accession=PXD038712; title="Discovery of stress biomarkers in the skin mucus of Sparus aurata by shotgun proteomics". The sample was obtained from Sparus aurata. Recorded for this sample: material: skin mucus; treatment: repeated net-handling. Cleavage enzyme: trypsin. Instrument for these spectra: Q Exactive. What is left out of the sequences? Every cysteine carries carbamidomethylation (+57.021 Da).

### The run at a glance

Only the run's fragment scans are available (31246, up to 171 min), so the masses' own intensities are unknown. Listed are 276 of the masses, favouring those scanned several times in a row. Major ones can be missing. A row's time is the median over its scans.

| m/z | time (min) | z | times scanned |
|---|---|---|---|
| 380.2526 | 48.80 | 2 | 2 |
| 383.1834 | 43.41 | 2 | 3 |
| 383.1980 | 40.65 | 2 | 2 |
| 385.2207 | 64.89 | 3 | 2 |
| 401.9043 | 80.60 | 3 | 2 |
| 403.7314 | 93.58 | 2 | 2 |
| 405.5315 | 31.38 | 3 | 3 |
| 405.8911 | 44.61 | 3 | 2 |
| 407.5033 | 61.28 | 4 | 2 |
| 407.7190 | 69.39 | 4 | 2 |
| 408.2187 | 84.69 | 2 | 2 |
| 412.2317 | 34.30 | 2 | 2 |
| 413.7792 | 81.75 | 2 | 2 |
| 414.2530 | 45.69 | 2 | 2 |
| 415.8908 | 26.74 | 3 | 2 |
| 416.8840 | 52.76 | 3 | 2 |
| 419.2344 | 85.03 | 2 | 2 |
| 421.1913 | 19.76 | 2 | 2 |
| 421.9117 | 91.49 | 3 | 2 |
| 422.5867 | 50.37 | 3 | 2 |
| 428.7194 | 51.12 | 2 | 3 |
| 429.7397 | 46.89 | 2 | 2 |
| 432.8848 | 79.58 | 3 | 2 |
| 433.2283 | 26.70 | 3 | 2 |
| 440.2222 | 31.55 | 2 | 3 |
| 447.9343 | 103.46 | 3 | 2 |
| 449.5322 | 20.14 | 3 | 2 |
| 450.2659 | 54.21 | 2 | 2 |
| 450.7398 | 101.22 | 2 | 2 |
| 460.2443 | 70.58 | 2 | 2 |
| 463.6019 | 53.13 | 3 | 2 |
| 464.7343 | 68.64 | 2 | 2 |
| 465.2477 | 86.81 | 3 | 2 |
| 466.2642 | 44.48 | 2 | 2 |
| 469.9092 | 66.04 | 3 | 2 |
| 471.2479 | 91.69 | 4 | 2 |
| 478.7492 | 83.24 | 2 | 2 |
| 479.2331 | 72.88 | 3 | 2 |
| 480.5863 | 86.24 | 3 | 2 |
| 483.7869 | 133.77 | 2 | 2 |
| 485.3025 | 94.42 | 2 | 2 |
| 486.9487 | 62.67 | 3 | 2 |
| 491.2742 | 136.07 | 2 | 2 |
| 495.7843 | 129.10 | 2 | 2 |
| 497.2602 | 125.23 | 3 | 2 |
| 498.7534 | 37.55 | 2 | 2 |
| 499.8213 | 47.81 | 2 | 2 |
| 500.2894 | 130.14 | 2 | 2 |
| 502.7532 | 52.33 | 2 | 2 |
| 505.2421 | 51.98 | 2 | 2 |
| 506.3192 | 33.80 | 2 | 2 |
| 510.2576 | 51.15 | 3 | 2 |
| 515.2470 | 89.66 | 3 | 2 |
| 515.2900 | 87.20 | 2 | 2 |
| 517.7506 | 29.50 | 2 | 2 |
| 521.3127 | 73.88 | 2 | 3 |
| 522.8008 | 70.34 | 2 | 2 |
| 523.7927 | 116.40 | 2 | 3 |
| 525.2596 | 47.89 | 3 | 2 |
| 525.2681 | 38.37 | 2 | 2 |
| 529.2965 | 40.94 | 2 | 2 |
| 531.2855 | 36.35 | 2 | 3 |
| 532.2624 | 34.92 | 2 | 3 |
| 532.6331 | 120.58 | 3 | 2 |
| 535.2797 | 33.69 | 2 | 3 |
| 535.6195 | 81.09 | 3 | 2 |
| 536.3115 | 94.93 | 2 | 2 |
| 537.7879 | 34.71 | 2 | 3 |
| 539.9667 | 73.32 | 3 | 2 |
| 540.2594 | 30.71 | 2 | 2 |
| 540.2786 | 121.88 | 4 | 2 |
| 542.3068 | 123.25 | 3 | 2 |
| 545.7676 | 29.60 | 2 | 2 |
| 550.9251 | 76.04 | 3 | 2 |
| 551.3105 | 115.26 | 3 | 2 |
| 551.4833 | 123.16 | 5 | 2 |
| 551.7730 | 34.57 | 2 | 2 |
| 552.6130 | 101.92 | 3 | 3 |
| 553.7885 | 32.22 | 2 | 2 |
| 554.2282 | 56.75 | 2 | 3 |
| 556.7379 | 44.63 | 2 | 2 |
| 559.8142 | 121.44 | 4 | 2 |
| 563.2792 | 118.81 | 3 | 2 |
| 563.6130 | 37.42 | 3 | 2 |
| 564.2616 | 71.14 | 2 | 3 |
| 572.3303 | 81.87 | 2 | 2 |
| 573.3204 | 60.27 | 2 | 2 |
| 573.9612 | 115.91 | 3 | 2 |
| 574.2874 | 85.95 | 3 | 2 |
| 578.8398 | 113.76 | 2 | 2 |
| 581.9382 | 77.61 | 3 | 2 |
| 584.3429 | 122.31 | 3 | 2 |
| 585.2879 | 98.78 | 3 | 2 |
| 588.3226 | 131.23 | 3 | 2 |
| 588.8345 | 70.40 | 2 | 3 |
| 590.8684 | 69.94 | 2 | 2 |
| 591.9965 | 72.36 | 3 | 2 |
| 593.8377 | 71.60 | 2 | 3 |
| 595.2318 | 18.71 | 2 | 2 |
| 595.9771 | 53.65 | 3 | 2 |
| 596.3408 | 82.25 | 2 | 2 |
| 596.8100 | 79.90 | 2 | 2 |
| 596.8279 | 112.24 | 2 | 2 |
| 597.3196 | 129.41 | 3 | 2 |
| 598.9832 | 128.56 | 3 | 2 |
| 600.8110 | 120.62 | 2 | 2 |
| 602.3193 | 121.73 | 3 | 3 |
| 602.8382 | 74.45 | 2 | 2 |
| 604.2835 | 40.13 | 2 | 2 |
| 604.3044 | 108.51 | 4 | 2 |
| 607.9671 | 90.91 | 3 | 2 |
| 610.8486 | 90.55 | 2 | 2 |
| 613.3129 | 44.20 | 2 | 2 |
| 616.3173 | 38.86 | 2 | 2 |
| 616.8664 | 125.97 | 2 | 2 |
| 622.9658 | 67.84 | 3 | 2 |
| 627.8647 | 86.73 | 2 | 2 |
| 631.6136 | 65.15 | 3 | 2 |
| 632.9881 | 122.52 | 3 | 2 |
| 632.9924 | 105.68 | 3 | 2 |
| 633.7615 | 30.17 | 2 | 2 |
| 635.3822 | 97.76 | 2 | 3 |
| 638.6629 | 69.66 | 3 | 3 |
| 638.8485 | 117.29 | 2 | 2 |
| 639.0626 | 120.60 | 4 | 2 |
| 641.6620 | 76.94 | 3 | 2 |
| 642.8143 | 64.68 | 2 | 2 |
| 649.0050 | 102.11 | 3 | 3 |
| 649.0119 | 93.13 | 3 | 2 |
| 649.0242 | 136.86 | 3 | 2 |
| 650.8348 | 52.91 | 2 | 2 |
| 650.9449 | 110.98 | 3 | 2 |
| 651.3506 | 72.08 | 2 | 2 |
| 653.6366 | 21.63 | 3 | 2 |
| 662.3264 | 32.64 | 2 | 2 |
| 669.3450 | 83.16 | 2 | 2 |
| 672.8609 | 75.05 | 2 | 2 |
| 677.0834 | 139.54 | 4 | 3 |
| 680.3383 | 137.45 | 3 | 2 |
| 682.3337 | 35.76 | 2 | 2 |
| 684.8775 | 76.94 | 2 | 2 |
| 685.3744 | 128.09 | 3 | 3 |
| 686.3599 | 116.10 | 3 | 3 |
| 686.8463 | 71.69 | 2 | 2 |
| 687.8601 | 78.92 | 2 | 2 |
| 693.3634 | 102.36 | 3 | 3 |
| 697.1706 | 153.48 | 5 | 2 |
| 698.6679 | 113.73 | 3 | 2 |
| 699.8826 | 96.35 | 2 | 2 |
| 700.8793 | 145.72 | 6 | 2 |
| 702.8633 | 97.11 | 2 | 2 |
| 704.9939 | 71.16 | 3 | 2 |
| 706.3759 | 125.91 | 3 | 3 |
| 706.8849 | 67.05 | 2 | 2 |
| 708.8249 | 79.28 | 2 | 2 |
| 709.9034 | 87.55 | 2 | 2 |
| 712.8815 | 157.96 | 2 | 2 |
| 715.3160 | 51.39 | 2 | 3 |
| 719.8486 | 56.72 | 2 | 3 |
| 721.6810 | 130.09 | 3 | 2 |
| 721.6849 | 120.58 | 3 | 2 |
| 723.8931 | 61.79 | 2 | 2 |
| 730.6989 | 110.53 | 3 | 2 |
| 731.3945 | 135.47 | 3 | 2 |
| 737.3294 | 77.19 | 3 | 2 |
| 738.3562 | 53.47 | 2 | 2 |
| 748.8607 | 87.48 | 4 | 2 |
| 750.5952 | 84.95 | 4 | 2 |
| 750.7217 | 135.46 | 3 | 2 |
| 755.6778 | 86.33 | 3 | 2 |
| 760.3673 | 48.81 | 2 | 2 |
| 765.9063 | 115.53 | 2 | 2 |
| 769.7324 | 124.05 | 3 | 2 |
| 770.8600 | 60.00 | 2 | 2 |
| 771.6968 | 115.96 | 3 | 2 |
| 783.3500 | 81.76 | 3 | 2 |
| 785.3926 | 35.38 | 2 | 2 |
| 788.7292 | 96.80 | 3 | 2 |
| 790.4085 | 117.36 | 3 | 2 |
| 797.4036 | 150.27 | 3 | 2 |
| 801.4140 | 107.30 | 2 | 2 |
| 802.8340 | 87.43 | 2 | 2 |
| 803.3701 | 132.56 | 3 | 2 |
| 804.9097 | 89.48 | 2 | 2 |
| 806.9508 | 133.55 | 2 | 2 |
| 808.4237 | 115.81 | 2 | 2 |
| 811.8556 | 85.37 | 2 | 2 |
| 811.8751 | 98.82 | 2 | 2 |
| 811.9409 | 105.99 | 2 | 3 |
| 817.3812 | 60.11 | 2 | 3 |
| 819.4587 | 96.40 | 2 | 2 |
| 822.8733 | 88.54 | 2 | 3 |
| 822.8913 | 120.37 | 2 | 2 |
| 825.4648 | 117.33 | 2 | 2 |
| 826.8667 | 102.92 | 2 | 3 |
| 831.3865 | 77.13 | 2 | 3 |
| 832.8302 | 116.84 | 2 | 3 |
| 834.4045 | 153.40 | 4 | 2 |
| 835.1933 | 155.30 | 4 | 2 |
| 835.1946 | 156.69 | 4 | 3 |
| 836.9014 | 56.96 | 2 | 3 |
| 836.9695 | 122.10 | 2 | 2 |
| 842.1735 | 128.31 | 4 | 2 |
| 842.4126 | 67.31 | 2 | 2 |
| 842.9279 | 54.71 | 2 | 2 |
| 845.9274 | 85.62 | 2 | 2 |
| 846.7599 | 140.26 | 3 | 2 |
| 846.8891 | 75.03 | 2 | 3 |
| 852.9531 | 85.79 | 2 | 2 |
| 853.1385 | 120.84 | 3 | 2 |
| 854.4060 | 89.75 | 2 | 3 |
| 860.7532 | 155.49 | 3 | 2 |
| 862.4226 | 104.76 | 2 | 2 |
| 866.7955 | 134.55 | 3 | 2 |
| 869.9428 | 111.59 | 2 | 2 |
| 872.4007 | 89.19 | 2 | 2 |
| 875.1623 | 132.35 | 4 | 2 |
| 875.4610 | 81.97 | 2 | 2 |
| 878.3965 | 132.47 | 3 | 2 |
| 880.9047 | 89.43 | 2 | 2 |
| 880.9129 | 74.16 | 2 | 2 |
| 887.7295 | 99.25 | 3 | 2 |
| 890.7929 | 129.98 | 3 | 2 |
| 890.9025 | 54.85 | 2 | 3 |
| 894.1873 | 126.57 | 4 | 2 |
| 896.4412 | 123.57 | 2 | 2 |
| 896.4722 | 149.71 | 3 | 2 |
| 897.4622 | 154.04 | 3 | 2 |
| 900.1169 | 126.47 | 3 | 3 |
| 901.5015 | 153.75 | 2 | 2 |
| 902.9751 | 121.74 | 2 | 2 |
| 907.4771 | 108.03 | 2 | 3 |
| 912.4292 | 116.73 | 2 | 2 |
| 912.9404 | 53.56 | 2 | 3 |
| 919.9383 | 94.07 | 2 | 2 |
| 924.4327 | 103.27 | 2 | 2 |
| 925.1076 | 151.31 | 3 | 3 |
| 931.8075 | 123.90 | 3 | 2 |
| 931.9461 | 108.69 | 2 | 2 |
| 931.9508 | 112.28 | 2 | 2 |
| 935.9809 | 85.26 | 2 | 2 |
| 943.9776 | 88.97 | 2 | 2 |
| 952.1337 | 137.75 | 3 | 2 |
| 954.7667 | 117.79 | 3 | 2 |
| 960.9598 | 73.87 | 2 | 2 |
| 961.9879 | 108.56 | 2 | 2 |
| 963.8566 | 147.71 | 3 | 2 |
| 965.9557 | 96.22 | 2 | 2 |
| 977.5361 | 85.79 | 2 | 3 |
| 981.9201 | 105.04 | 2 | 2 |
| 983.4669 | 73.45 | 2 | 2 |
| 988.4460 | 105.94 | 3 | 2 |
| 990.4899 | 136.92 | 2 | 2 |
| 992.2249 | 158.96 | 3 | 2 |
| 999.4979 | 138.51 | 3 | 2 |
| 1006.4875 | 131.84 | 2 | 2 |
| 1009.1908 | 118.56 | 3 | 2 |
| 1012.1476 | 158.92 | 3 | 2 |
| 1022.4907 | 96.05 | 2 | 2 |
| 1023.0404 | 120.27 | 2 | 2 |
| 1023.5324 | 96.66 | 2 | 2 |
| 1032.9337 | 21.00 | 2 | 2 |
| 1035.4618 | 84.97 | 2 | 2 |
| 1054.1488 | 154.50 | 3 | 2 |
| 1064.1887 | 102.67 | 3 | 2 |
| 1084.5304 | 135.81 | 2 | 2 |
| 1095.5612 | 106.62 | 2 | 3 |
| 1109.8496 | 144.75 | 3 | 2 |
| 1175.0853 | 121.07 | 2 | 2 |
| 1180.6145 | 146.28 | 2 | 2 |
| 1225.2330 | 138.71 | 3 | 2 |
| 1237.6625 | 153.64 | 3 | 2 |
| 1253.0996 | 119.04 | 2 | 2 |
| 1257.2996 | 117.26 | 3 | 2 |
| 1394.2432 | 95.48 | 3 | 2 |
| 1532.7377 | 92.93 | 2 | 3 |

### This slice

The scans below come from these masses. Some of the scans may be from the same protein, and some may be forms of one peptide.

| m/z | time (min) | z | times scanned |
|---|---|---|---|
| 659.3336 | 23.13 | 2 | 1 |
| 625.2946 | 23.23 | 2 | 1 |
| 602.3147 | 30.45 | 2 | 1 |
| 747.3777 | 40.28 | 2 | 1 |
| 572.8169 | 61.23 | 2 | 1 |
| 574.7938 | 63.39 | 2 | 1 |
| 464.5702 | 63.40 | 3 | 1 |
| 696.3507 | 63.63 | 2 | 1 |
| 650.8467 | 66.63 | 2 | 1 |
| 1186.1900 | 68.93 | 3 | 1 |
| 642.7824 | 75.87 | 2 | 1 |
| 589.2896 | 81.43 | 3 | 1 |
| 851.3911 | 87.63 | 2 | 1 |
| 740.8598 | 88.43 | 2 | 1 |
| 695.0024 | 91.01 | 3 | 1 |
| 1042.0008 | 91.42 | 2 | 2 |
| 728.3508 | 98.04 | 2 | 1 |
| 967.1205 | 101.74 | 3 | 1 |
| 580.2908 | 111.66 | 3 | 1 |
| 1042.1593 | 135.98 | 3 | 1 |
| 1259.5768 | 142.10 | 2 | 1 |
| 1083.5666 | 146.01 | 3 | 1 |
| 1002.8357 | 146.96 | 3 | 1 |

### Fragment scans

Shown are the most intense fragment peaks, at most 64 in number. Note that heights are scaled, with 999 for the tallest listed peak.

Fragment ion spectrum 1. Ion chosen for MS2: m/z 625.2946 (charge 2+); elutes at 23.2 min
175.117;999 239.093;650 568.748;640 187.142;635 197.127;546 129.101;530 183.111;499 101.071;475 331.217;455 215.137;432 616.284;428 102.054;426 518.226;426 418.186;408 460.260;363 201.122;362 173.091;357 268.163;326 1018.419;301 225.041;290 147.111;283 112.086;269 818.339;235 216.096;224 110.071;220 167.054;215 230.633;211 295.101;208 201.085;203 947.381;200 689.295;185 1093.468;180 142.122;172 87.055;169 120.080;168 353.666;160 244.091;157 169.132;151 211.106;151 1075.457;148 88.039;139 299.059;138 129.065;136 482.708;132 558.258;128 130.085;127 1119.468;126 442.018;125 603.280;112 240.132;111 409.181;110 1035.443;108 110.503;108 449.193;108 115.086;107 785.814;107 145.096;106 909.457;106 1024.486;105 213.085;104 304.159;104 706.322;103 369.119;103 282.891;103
Fragment matches:
ion	m/z
D immonium	88.039
E immonium	102.054
R-NH3 immonium	112.086
TA-CO internal	145.096
TA internal	173.091
y1	175.117
a2	187.142
b2-H2O	197.127
AE internal	201.085
b2	215.137
b3-H2O	268.163
y2	331.217
y5++	353.666
y6-H2O++	409.181
y6++	418.186
y3	460.260
y7++	482.708
y8++	518.226
y4-NH3	558.258
y9++	568.748
prec-H2O++	616.284
y5-NH3	689.295
y5	706.322
y6-NH3	818.339
y7-NH3	947.381
y8-NH3	1018.419
y8	1035.443
b9	1075.457
y9-NH3	1119.468
Best hit: LTAEEMDERR - 99%
Source protein: IQ motif containing GTPase activating protein 1 (IQGAP1, A0A671W1W4)

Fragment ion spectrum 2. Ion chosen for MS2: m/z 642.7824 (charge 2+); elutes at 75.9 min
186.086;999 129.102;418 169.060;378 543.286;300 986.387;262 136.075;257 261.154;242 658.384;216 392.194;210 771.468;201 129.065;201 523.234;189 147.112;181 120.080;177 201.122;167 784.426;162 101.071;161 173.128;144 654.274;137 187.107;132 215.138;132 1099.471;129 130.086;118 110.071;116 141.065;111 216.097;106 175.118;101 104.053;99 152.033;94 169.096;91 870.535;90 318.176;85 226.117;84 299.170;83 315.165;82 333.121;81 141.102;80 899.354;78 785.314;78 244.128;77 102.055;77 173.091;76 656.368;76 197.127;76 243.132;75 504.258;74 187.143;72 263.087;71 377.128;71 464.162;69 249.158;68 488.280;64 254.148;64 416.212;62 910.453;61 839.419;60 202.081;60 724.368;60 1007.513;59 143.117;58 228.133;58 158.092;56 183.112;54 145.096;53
Fragment matches:
ion	m/z
Q immonium	101.071
M immonium	104.053
y1-H2O	129.102
y1-NH3	130.086
y1	147.112
a2	158.092
b2-NH3	169.060
b2	186.086
y2-NH3	244.128
y2	261.154
b3	299.170
LSN internal	315.165
SNM internal	333.121
NMM internal	377.128
y3	392.194
SNMM internal	464.162
y4	523.234
y5	654.274
y6	785.314
y7	899.354
y8	986.387
y9	1099.471
Best hit: GQLSNMMMMNK - 99%
Source protein: IQ motif containing GTPase activating protein 1 (IQGAP1, A0A671W1W4)

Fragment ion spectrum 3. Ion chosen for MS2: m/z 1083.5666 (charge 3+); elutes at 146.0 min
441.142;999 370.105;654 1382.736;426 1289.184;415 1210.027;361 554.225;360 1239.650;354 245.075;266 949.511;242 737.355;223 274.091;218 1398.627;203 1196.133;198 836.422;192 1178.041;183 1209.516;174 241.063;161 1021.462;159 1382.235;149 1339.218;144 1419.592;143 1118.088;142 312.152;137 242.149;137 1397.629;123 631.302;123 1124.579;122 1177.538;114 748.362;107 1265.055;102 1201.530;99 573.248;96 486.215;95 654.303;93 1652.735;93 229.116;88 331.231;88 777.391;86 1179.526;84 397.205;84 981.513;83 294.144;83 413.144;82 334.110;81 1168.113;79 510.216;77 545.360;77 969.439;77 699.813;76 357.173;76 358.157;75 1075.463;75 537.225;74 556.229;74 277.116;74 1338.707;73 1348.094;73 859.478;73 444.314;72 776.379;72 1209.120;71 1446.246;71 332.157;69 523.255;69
Fragment matches:
ion	m/z
b2	245.075
y3	331.231
DIQ internal	357.173
b3	358.157
y4	444.314
b4	486.215
y5	545.360
b5-NH3	556.229
b5	573.248
b6-H2O	654.303
y8	859.478
y16++	981.513
y19++	1118.088
y21++	1196.133
y22++	1239.650
y23++	1289.184
y24++	1338.707
y24++ isotope	1339.218
y25++	1382.235
y12-NH3	1382.736
y26++	1446.246
Best hit: EDIQSVVSGVTTAYNREQLWLANETLIAK - 90%
Source protein: IQ motif containing GTPase activating protein 1 (IQGAP1, A0A671W1W4)

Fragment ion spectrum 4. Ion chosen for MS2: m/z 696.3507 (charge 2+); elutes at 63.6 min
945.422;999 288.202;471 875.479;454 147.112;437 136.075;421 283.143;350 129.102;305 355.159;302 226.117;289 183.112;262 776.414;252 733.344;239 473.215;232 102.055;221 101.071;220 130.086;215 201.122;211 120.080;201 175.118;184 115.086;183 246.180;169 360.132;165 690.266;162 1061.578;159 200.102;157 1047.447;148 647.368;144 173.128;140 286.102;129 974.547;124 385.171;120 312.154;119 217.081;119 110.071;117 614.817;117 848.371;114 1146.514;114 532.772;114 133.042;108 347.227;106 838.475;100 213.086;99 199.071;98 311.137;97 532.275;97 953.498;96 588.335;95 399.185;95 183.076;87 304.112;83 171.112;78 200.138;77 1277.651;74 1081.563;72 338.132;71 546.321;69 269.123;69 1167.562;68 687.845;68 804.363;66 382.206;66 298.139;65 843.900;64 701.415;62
Fragment matches:
ion	m/z
Q immonium	101.071
E immonium	102.055
H immonium	110.071
F immonium	120.080
y1-H2O	129.102
y1-NH3	130.086
Y immonium	136.075
y1	147.112
y2	246.180
a2	283.143
b2	311.137
y9-H2O++	532.275
y9-NH3++	532.772
y5	588.335
y10++	614.817
y6	701.415
b6	804.363
y7	838.475
y8	953.498
b8	1047.447
y9	1081.563
b9	1146.514
Best hit: YFQDHINEVVK - 99%
Source protein: IQ motif containing GTPase activating protein 1 (IQGAP1, A0A671W1W4)

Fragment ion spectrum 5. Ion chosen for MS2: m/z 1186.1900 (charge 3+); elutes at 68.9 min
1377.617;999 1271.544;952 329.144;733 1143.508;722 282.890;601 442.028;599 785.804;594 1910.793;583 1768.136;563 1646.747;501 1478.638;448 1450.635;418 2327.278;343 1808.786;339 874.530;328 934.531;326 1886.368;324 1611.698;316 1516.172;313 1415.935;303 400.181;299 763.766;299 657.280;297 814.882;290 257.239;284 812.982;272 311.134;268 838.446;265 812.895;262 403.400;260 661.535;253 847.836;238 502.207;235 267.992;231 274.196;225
Fragment matches:
ion	m/z
b3-H2O	311.134
b3	329.144
b4	400.181
b6	657.280
b11	1271.544
y12	1377.617
y15	1646.747
Best hit: AEQAQEEEAERPPGEEEPATPEGTDTEELMQK picked at isotope +1 - 60%
Source protein: Pre-mRNA-processing factor 39-like (si:ch211-114c17.1, A0A671WGI9), if the peptide is right

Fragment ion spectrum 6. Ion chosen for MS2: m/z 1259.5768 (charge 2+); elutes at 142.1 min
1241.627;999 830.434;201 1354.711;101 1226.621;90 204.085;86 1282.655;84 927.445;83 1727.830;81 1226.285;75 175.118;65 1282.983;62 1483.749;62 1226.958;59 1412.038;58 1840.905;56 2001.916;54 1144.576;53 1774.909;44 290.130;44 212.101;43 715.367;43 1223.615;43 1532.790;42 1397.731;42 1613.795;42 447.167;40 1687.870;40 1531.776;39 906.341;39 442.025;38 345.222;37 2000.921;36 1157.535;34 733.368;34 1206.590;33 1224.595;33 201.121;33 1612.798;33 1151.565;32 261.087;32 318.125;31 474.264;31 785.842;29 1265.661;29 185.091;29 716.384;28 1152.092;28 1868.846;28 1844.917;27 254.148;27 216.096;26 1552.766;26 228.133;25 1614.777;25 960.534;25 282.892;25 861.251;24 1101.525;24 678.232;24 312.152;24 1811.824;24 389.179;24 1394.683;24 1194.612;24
Fragment matches:
ion	m/z
y1	175.118
ME internal	261.087
a2	290.130
b2	318.125
y3	345.222
b3	447.167
y4	474.264
b5	678.232
y6	716.384
y13-H2O++	733.368
b7	906.341
y10	1144.576
y11-H2O	1223.615
y11-NH3	1224.595
y11	1241.627
y12	1354.711
y13	1483.749
y14	1612.798
y14 isotope	1613.795
y15	1727.830
y16	1840.905
y17	2000.921
y17 isotope	2001.916
Best hit: WMEACLDEELPPTTELEEGLR - 99%
Source protein: IQ motif containing GTPase activating protein 1 (IQGAP1, A0A671W1W4)

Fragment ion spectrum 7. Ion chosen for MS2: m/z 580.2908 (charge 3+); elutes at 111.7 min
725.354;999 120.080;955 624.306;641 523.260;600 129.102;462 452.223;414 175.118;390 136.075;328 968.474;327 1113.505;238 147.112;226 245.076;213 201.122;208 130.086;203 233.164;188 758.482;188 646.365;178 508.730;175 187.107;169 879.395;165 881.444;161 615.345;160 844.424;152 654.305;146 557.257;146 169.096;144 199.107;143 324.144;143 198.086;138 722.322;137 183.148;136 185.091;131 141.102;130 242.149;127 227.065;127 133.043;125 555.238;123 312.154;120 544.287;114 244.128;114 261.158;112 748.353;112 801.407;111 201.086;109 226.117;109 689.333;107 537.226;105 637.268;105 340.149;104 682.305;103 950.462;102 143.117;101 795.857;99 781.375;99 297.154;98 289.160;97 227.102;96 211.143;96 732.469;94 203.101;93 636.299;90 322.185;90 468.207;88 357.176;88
Fragment matches:
ion	m/z
Y immonium	136.075
y1	175.118
VSG-H2O internal	226.117
b2-H2O	227.065
VSG internal	244.128
b2	245.076
y2	289.160
b3-H2O	340.149
DIQ internal	357.176
y3	452.223
b4-H2O	468.207
y4	523.260
b5-H2O	555.238
y5	624.306
b6-H2O	654.305
y6	725.354
y8	881.444
y9-H2O	950.462
y9	968.474
Best hit: EDIQSVVSGVTTAYNR - 99%
Source protein: IQ motif containing GTPase activating protein 1 (IQGAP1, A0A671W1W4)

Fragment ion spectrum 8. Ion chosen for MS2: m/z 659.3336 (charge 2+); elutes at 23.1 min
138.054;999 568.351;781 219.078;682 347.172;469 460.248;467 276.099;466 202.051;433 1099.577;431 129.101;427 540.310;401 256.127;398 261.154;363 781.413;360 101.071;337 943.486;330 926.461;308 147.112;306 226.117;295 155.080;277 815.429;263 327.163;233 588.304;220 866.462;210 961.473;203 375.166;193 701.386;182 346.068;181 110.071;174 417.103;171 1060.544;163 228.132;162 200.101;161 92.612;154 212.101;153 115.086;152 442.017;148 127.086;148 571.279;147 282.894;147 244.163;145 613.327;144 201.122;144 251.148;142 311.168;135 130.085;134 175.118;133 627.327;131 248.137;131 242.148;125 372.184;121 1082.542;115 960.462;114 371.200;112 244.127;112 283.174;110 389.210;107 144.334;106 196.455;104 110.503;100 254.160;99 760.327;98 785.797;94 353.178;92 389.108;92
Fragment matches:
ion	m/z
Q immonium	101.071
y1-H2O	129.101
y1-NH3	130.085
y1	147.112
b2-CH4SO	155.080
b3-CH4SO	212.101
b2	219.078
y2-NH3	244.127
y2	261.154
b3	276.099
b4-CH4SO	311.168
a4	347.172
y3-H2O	371.200
y3-NH3	372.184
b4	375.166
y3	389.210
y4	460.248
y5-NH3	571.279
y5	588.304
prec-CH4SO++	627.327
y6	701.386
y7	815.429
y8-NH3	926.461
y8	943.486
y10-NH3	1082.542
y10	1099.577
Best hit: AM[Oxidation]GVQNLQAQNK - 99%
Source protein: IQ motif containing GTPase activating protein 1 (IQGAP1, A0A671W1W4)
Likely interfering peptide: KPASAASPAPQTPTQPPAQK, charge 3, m/z 658.35; its peaks: y5 540.310, b7 613.327, b9 781.413, y8 866.462

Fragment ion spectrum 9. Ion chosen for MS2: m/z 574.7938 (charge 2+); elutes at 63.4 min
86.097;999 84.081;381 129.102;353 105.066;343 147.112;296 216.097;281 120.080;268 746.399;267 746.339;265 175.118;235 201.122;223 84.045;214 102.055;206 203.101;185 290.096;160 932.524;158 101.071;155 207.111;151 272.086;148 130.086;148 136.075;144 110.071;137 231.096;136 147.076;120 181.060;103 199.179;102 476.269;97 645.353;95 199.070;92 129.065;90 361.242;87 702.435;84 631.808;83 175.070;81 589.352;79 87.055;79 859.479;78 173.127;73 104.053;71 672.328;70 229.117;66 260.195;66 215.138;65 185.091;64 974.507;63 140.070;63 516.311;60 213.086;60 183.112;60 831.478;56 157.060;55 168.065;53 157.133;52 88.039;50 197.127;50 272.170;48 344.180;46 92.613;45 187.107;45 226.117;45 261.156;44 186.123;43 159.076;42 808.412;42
Fragment matches:
ion	m/z
E-H2O immonium	84.045
L/I immonium	86.097
D immonium	88.039
E immonium	102.055
a2	147.076
b2-H2O	157.060
b2	175.070
y1	175.118
b3-H2O	272.086
b3	290.096
ITE internal	344.180
y4	516.311
y5	645.353
y6	746.399
y7	859.479
y8	974.507
Best hit: SSDITEEVLR - 99%
Source protein: Methyl-CpG binding domain protein 2 (MBD2, A0A671V981)

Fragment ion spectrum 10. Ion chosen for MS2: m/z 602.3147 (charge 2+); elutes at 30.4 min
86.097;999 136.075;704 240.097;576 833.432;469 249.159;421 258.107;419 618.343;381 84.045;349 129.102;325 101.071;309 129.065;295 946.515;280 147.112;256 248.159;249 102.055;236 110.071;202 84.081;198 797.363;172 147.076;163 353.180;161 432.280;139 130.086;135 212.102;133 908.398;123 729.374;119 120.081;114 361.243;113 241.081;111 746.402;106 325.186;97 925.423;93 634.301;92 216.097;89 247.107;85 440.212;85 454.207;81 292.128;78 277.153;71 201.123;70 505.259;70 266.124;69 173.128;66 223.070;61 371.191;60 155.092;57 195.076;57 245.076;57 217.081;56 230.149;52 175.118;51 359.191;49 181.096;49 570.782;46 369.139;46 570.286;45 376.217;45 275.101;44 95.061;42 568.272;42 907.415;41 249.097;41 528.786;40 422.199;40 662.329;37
Fragment matches:
ion	m/z
E-H2O immonium	84.045
K-NH3 immonium	84.081
L/I immonium	86.097
Q immonium	101.071
a1	102.055
y1-H2O	129.102
y1-NH3	130.086
y1	147.112
LS-CO internal	173.128
LS internal	201.123
SQ internal	216.097
y2-H2O	230.149
b2-H2O	240.097
b2-NH3	241.081
y2	248.159
b2	258.107
b3-H2O	353.180
y3	361.243
b3	371.191
y4	432.280
b4-H2O	440.212
y10-H2O++	528.786
b5-H2O	568.272
y6	618.343
y7-NH3	729.374
y7	746.402
y8	833.432
y9	946.515
Best hit: EQLSQGEALTK - 99%
Source protein: IQ motif containing GTPase activating protein 1 (IQGAP1, A0A671W1W4)
Likely interfering peptide: LYQYEEQTK, charge 2, m/z 601.29; its peaks: b2 277.153, y3 376.217, y4 505.259, y5 634.301, y6 797.363, y7 925.423

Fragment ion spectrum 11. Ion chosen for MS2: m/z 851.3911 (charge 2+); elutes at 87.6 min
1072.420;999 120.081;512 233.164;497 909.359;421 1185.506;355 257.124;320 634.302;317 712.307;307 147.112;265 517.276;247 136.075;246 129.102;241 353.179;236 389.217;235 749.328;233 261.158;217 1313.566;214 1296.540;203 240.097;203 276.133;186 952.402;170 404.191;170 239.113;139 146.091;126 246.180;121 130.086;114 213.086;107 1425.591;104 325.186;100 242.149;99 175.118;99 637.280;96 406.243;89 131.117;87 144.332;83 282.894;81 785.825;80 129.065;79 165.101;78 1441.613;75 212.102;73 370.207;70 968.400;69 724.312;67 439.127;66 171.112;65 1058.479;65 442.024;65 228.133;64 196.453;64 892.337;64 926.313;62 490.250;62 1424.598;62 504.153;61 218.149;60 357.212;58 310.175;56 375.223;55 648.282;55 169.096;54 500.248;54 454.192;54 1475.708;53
Fragment matches:
ion	m/z
F immonium	120.081
y1-H2O	129.102
y1-NH3	130.086
Y immonium	136.075
y1	147.112
a2	233.164
QI internal	242.149
y2	246.180
QQ internal	257.124
b2	261.158
FQ internal	276.133
y3-H2O	357.212
QQI internal	370.207
y3	375.223
b3	389.217
FQQ internal	404.191
YCD internal	439.127
y4	490.250
b4-NH3	500.248
b4	517.276
y6	634.302
y11-H2O++	648.282
y12-H2O++	712.307
y7	749.328
y8-NH3	892.337
y8	909.359
y9	1072.420
y10	1185.506
y11-NH3	1296.540
y11	1313.566
y12-NH3	1424.598
y12-NH3 isotope	1425.591
y12	1441.613
Best hit: LFQQIYCDGSDEVK - 99%
Source protein: SGT1 homolog, MIS12 kinetochore complex assembly cochaperone (SUGT1, A0A671WQ40)

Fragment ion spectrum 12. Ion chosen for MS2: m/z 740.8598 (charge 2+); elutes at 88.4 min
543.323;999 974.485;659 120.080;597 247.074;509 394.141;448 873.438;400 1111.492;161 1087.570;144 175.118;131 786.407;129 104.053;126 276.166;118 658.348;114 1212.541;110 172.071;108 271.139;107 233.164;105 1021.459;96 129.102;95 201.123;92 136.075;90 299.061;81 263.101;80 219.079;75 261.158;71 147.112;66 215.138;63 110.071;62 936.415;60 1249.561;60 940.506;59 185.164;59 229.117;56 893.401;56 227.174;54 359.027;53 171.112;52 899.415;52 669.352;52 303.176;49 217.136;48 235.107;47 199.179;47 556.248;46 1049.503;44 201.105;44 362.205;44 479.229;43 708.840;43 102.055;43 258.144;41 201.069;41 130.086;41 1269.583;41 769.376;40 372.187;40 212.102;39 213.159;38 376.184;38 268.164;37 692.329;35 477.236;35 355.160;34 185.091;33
Fragment matches:
ion	m/z
M immonium	104.053
F immonium	120.080
AV internal	171.112
y1	175.118
VT internal	201.123
LT internal	215.138
a2	219.079
FL-CO internal	233.164
DF-CO internal	235.107
b2	247.074
FL internal	261.158
DF internal	263.101
PAV internal	268.164
y2	276.166
FLT internal	362.205
DFL internal	376.184
b3	394.141
y9-NH3++	479.229
y5	543.323
y6	658.348
y7-NH3	769.376
y7	786.407
y8	873.438
y9	974.485
y10	1087.570
Best hit: MDFLTSQDPAVTR - 99%
Source protein: IQ motif containing GTPase activating protein 1 (IQGAP1, A0A671W1W4)

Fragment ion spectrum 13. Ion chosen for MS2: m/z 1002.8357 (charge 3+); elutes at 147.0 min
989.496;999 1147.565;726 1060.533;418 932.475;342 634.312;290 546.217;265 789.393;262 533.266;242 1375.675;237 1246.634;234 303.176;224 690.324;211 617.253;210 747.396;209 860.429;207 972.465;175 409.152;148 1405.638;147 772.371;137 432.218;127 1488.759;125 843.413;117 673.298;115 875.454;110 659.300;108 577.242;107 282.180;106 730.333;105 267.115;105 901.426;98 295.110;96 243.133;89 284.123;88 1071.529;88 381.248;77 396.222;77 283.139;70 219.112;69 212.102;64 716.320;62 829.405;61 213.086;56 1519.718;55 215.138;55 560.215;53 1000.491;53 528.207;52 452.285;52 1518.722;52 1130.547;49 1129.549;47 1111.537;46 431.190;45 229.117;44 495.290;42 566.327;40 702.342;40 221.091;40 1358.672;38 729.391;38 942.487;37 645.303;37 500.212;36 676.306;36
Fragment matches:
ion	m/z
NP internal	212.102
PD internal	213.086
LT internal	215.138
AF internal	219.112
DI internal	229.117
IE internal	243.133
a2	267.115
PAI internal	282.180
NPA internal	283.139
APD internal	284.123
b2	295.110
y2	303.176
PAIV internal	381.248
NPAI internal	396.222
b3	409.152
PDAF internal	431.190
y3	432.218
PAIVA internal	452.285
y4	533.266
PDAFD internal	546.217
b5-NH3	560.215
b5	577.242
y5	634.312
PDAFDI internal	659.300
b6-NH3	673.298
b6	690.324
y6-H2O	729.391
y6	747.396
b7-NH3	772.371
b7	789.393
b8	860.429
y7	875.454
y8	932.475
y9-NH3	972.465
y9	989.496
y10	1060.533
y11-H2O	1129.549
y11-NH3	1130.547
y11	1147.565
y12	1246.634
y13	1375.675
b13	1405.638
y14	1488.759
b14	1518.722
b14 isotope	1519.718
Best hit: YMNPAIVAPDAFDIIEVSAGGQLTTEQR - 99%
Source protein: IQ motif containing GTPase activating protein 1 (IQGAP1, A0A671W1W4)

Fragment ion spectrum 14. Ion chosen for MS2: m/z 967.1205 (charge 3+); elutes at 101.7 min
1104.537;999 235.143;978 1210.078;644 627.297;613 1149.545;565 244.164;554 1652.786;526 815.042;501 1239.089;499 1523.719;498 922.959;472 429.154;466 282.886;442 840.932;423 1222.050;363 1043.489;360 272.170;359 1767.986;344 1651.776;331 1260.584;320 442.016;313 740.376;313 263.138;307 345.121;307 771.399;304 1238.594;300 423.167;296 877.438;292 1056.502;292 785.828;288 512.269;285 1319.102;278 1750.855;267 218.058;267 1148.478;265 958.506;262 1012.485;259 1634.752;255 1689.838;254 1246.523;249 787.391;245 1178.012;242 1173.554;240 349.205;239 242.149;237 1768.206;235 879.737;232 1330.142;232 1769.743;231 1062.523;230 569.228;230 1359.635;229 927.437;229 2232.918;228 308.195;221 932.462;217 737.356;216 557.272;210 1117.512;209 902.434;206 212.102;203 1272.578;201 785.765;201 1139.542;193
Fragment matches: -
Best hit: unknown

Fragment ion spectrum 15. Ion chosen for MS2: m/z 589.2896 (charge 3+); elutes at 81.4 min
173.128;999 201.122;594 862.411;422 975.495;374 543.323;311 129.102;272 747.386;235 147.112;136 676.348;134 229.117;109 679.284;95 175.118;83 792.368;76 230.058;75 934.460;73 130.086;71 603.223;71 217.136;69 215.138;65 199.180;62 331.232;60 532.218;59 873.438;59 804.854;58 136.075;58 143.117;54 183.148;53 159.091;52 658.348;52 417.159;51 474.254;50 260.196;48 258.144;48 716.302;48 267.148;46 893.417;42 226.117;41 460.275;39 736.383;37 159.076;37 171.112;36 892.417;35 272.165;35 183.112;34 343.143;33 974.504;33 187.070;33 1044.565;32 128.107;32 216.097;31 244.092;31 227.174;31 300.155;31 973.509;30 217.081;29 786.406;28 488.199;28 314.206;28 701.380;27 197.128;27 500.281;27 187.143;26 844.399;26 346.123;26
Against scan 12, the neutral mass is about 285.14 Da heavier. Shared peaks include that scan's y1, y5, y6, y7 and y8. Moved by the same mass: scan 12's b2 to 532.218 (b4 here), b3 to 679.284 (b5 here).
Fragment matches:
ion	m/z
y1	175.118
y5++	272.165
b4	532.218
y5	543.323
y6	658.348
b5	679.284
y7	786.406
b6	792.368
y8	873.438
b7	893.417
Best hit: ERMDFLTSQDPAVTR - 90%
Source protein: IQ motif containing GTPase activating protein 1 (IQGAP1, A0A671W1W4)

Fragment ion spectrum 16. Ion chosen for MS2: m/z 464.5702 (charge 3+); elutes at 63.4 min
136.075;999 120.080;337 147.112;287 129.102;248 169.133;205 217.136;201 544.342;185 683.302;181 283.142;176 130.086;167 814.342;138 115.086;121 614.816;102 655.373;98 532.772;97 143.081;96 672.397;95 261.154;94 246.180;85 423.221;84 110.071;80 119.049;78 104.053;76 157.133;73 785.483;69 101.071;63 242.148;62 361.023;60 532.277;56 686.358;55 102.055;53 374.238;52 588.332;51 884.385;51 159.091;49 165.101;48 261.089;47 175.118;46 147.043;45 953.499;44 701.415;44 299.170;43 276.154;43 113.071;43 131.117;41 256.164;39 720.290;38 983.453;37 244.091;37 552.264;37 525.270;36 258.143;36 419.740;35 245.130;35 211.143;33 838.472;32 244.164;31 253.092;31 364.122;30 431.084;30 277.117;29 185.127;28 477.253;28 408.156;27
The same neutral mass as scan 4, at another charge and at about the same time. The peaks in common include scan 4's y1, y2, y5, y6, y7, y8 and y10++.
Fragment matches:
ion	m/z
Q immonium	101.071
E immonium	102.055
H immonium	110.071
F immonium	120.080
y1-H2O	129.102
y1-NH3	130.086
Y immonium	136.075
y1	147.112
QD internal	244.091
y2	246.180
DH internal	253.092
a2	283.142
y7++	419.740
y8++	477.253
y9-H2O++	532.277
y9-NH3++	532.772
y5	588.332
y10++	614.816
y6	701.415
y7	838.472
y8	953.499
Best hit: YFQDHINEVVK - 99%
Source protein: IQ motif containing GTPase activating protein 1 (IQGAP1, A0A671W1W4)
Likely interfering peptide: AALQGLLNK, charge 2, m/z 464.28; its peaks: b2 143.081, b3 256.164, y2 261.154, y3 374.238, y5 544.342, y6 672.397, y7 785.483

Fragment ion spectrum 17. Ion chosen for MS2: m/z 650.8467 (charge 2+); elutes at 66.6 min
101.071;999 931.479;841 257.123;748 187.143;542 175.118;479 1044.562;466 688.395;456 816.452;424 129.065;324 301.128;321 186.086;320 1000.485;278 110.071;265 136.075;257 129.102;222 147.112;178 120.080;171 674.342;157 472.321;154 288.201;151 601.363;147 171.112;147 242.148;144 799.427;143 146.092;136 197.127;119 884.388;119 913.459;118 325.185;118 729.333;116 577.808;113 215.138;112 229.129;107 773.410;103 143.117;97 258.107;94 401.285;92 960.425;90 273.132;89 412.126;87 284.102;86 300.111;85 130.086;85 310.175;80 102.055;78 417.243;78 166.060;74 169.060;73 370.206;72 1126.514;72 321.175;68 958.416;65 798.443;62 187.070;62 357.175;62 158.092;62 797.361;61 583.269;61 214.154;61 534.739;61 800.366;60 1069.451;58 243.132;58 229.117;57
Fragment matches:
ion	m/z
a2	101.071
E immonium	102.055
b2	129.065
y1-NH3	158.092
y1	175.118
GQ internal	186.086
QL-CO internal	214.154
LD internal	229.117
a3	229.129
QL internal	242.148
b3	257.123
y2	288.201
QLD internal	357.175
b4	370.206
y3	401.285
y4	472.321
y10-H2O++	577.808
y5	601.363
y6	688.395
y7-H2O	798.443
y7-NH3	799.427
y7	816.452
y8	931.479
y9	1044.562
Best hit: AGQLDQSEALLR - 99%
Source protein: Pre-mRNA-processing factor 39-like (si:ch211-114c17.1, A0A671WGI9)

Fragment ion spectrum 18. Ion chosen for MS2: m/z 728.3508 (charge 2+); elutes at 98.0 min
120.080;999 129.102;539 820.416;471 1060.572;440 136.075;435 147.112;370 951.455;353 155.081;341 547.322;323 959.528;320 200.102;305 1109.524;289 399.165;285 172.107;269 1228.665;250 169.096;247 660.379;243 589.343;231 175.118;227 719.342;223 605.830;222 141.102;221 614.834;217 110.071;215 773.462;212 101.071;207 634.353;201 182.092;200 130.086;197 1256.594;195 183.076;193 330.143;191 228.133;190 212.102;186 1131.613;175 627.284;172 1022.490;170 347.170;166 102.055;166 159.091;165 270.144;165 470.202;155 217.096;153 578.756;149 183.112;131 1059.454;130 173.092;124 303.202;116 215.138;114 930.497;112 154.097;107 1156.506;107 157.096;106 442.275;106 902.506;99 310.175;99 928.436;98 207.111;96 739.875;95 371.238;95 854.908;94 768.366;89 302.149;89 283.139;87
Fragment matches:
ion	m/z
a1	101.071
E immonium	102.055
F immonium	120.080
y1-H2O	129.102
y1-NH3	130.086
y1	147.112
a2	172.107
b2-H2O	182.092
b2-NH3	183.076
b2	200.102
PFG internal	302.149
y3	303.202
b3-NH3	330.143
b3	347.170
y5	547.322
y6	634.353
prec-H2O++	719.342
y8	820.416
y9	951.455
y10	1022.490
y11	1109.524
y12	1256.594
Best hit: QAFSAMGESPFGVK - 99%
Source protein: tRNA selenocysteine-associated protein 1 (trnau1apb, A0A671VWB6)
Likely interfering peptide: LNPATGELAFAPVR, charge 2, m/z 728.40; its peaks: y1 175.118, b2 228.133, y3 371.238, y4 442.275, y5 589.343, y6 660.379, y7 773.462, y8 902.506, y9 959.528, y10 1060.572, y11 1131.613, y12 1228.665

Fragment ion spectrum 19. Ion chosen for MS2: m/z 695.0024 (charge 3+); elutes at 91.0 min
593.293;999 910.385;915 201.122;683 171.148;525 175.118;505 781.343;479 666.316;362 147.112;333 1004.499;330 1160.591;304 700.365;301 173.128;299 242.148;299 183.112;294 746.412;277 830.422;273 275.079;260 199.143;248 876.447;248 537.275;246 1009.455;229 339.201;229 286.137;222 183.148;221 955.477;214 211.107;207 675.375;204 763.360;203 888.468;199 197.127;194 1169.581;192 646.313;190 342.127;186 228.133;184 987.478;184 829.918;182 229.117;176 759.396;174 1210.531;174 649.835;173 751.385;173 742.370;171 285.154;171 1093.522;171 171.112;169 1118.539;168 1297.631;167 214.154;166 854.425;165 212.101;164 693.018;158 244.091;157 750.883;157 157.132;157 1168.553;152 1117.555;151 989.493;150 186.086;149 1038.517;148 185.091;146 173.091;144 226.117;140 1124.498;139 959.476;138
Fragment matches:
ion	m/z
y1	175.118
a2	214.154
b2	242.148
y4	537.275
y5	666.316
b8-H2O	742.370
y6	781.343
y7	910.385
y8	1009.455
y10	1210.531
Best hit: QLSSSVTGLSNVEDEYAQR - 90%
Source protein: IQ motif containing GTPase activating protein 1 (IQGAP1, A0A671W1W4)

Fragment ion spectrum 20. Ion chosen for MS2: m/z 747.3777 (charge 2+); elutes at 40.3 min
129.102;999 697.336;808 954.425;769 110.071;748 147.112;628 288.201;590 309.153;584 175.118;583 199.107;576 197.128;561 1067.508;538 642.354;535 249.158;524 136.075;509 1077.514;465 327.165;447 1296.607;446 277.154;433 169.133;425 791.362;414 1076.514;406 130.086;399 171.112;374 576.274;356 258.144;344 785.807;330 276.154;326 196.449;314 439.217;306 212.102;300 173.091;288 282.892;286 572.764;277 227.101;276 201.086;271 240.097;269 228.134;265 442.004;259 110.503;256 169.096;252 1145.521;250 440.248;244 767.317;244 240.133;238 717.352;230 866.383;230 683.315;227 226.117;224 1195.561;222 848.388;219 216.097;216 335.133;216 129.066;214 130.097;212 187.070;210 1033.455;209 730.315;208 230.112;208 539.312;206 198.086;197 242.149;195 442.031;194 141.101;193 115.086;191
Fragment matches:
ion	m/z
H immonium	110.071
y1-H2O	129.102
y1-NH3	130.086
Y immonium	136.075
y1	147.112
a2	169.133
b2	197.128
y2-H2O	258.144
y2	276.154
PTQ-H2O internal	309.153
PTQ internal	327.165
y3	439.217
PTQL internal	440.248
b5	539.312
y4	576.274
y11++	697.336
PTQLYN internal	717.352
y6	791.362
y7	954.425
y8	1067.508
y9	1195.561
y10	1296.607
Best hit: VPTQLYNTHYEK picked at isotope +1 - 99%
Source protein: Pre-mRNA-processing factor 39-like (si:ch211-114c17.1, A0A671WGI9)

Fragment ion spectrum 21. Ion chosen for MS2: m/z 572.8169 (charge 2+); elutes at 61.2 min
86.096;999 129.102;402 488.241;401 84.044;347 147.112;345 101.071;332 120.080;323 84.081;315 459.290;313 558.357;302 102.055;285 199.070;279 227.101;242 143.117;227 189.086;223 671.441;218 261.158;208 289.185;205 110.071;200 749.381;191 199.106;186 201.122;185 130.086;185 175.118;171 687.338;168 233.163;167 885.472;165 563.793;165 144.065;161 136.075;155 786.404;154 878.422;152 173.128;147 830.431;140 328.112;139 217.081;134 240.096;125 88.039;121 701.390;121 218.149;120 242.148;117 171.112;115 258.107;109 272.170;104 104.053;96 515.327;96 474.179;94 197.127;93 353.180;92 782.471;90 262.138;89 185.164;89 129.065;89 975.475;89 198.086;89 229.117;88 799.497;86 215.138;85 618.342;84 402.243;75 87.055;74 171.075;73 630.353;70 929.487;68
Fragment matches:
ion	m/z
E-H2O immonium	84.044
K-NH3 immonium	84.081
L/I immonium	86.096
a1	88.039
Q immonium	101.071
E immonium	102.055
y1-H2O	129.102
y1-NH3	130.086
y1	147.112
a2	189.086
b2-H2O	199.070
y2-NH3	201.122
b2	217.081
y2	218.149
GIA internal	242.148
y3	289.185
b3-H2O	328.112
y5	459.290
b4	474.179
y6	558.357
y7	671.441
y8-NH3	782.471
y8	799.497
Best hit: DTEQIVGIAAK - 99%
Source protein: Heat shock protein 14 (HSPA14, A0A671WJS2)

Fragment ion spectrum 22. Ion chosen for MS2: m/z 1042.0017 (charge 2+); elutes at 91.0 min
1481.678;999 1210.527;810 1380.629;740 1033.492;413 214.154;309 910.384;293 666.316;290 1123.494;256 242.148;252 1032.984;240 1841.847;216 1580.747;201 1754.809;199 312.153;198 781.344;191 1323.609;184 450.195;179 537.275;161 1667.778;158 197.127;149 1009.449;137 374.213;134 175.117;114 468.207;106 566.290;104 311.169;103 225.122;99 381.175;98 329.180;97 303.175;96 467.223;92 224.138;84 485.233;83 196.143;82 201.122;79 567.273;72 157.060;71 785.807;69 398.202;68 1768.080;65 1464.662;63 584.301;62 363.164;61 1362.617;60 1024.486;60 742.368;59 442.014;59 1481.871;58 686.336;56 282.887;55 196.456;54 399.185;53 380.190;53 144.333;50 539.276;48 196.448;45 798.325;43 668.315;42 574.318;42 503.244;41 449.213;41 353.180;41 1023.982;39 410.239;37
Same neutral mass as scan 19, at another charge and at about the same time. Recurring here: scan 19's b2, y1, y4, y5, y6, y7, y8 and y10.
Fragment matches:
ion	m/z
y1	175.117
LS internal	201.122
a2	214.154
b2-H2O	224.138
b2-NH3	225.122
b2	242.148
y2	303.175
b3-H2O	311.169
b3-NH3	312.153
b3	329.180
YAQ internal	363.164
y3	374.213
b4-H2O	398.202
b4-NH3	399.185
b5-H2O	485.233
b5	503.244
y4	537.275
b6-H2O	584.301
y5	666.316
b7-NH3	686.336
b8-H2O	742.368
y6	781.344
y7	910.384
y8	1009.449
prec-H2O++	1032.984
prec-H2O++ isotope	1033.492
y9	1123.494
y10	1210.527
y11	1323.609
y12-H2O	1362.617
y12	1380.629
y13-NH3	1464.662
y13	1481.678
y14	1580.747
y15	1667.778
y16	1754.809
y17	1841.847
Best hit: QLSSSVTGLSNVEDEYAQR - 99%
Source protein: IQ motif containing GTPase activating protein 1 (IQGAP1, A0A671W1W4)

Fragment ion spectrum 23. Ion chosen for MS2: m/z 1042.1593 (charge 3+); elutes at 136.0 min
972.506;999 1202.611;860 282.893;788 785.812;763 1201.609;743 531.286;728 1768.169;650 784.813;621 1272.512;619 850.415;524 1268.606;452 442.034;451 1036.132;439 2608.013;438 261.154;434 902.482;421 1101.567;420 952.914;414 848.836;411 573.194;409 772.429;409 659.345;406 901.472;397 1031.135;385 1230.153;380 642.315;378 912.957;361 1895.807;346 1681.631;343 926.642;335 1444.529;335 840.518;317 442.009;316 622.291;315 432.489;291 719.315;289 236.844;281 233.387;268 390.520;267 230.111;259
Fragment matches:
ion	m/z
y2	261.154
y5	531.286
b5-NH3	573.194
y6-NH3	642.315
y6	659.345
y7	772.429
b14++	848.836
y8	901.472
y8 isotope	902.482
b16-H2O++	952.914
y9	972.506
y11	1201.609
y11 isotope	1202.611
b11-NH3	1272.512
Best hit: QM[Oxidation]ENADAERDIYDELLTQAEIQGNVNK picked at isotope +1 - 90%
Source protein: IQ motif containing GTPase activating protein 1 (IQGAP1, A0A671W1W4)

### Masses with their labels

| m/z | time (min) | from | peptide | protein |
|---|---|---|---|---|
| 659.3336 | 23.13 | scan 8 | AM[Oxidation]GVQNLQAQNK | IQGAP1 |
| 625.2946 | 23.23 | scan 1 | LTAEEMDERR | IQGAP1 |
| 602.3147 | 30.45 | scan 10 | EQLSQGEALTK | IQGAP1 |
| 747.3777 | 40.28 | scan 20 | VPTQLYNTHYEK picked at isotope +1 | si:ch211-114c17.1 |
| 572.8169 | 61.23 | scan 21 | DTEQIVGIAAK | HSPA14 |
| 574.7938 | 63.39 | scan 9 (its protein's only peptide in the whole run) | SSDITEEVLR | MBD2 (rests on one peptide) |
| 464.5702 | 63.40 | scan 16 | YFQDHINEVVK | IQGAP1 |
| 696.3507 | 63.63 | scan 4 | YFQDHINEVVK | IQGAP1 |
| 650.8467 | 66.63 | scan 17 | AGQLDQSEALLR | si:ch211-114c17.1 |
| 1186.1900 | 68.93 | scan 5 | AEQAQEEEAERPPGEEEPATPEGTDTEELMQK picked at isotope +1 (uncertain) | si:ch211-114c17.1, if the peptide is right |
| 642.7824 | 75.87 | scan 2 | GQLSNMMMMNK | IQGAP1 |
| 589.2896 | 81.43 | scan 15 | ERMDFLTSQDPAVTR | IQGAP1 |
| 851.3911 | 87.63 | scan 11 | LFQQIYCDGSDEVK | SUGT1 |
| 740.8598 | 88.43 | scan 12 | MDFLTSQDPAVTR | IQGAP1 |
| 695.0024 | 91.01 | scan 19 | QLSSSVTGLSNVEDEYAQR | IQGAP1 |
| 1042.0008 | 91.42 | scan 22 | QLSSSVTGLSNVEDEYAQR | IQGAP1 |
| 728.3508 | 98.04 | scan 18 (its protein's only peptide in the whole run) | QAFSAMGESPFGVK | trnau1apb (rests on one peptide) |
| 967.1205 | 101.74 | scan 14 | unassigned | - |
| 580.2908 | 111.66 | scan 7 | EDIQSVVSGVTTAYNR | IQGAP1 |
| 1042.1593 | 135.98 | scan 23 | QM[Oxidation]ENADAERDIYDELLTQAEIQGNVNK picked at isotope +1 | IQGAP1 |
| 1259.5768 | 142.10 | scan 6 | WMEACLDEELPPTTELEEGLR | IQGAP1 |
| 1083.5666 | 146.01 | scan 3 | EDIQSVVSGVTTAYNREQLWLANETLIAK | IQGAP1 |
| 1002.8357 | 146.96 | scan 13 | YMNPAIVAPDAFDIIEVSAGGQLTTEQR | IQGAP1 |

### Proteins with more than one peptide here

- Scans 1, 2, 3, 4, 6, 7, 8, 10, 12, 13, 15, 16, 19, 22 and 23: 13 peptides of IQ motif containing GTPase activating protein 1 (IQGAP1, A0A671W1W4). These scans cover residues 24-33, 51-71, 275-301, 329-340, 355-365, 475-493, 720-748, 764-778, 828-838, 940-950 and 1192-1219 of its 1653 residues.
- Scans 17 and 20: 2 peptides of Pre-mRNA-processing factor 39-like (si:ch211-114c17.1, A0A671WGI9). These scans cover residues 253-264 and 526-537 of its 750 residues. Scan 5 may belong here too.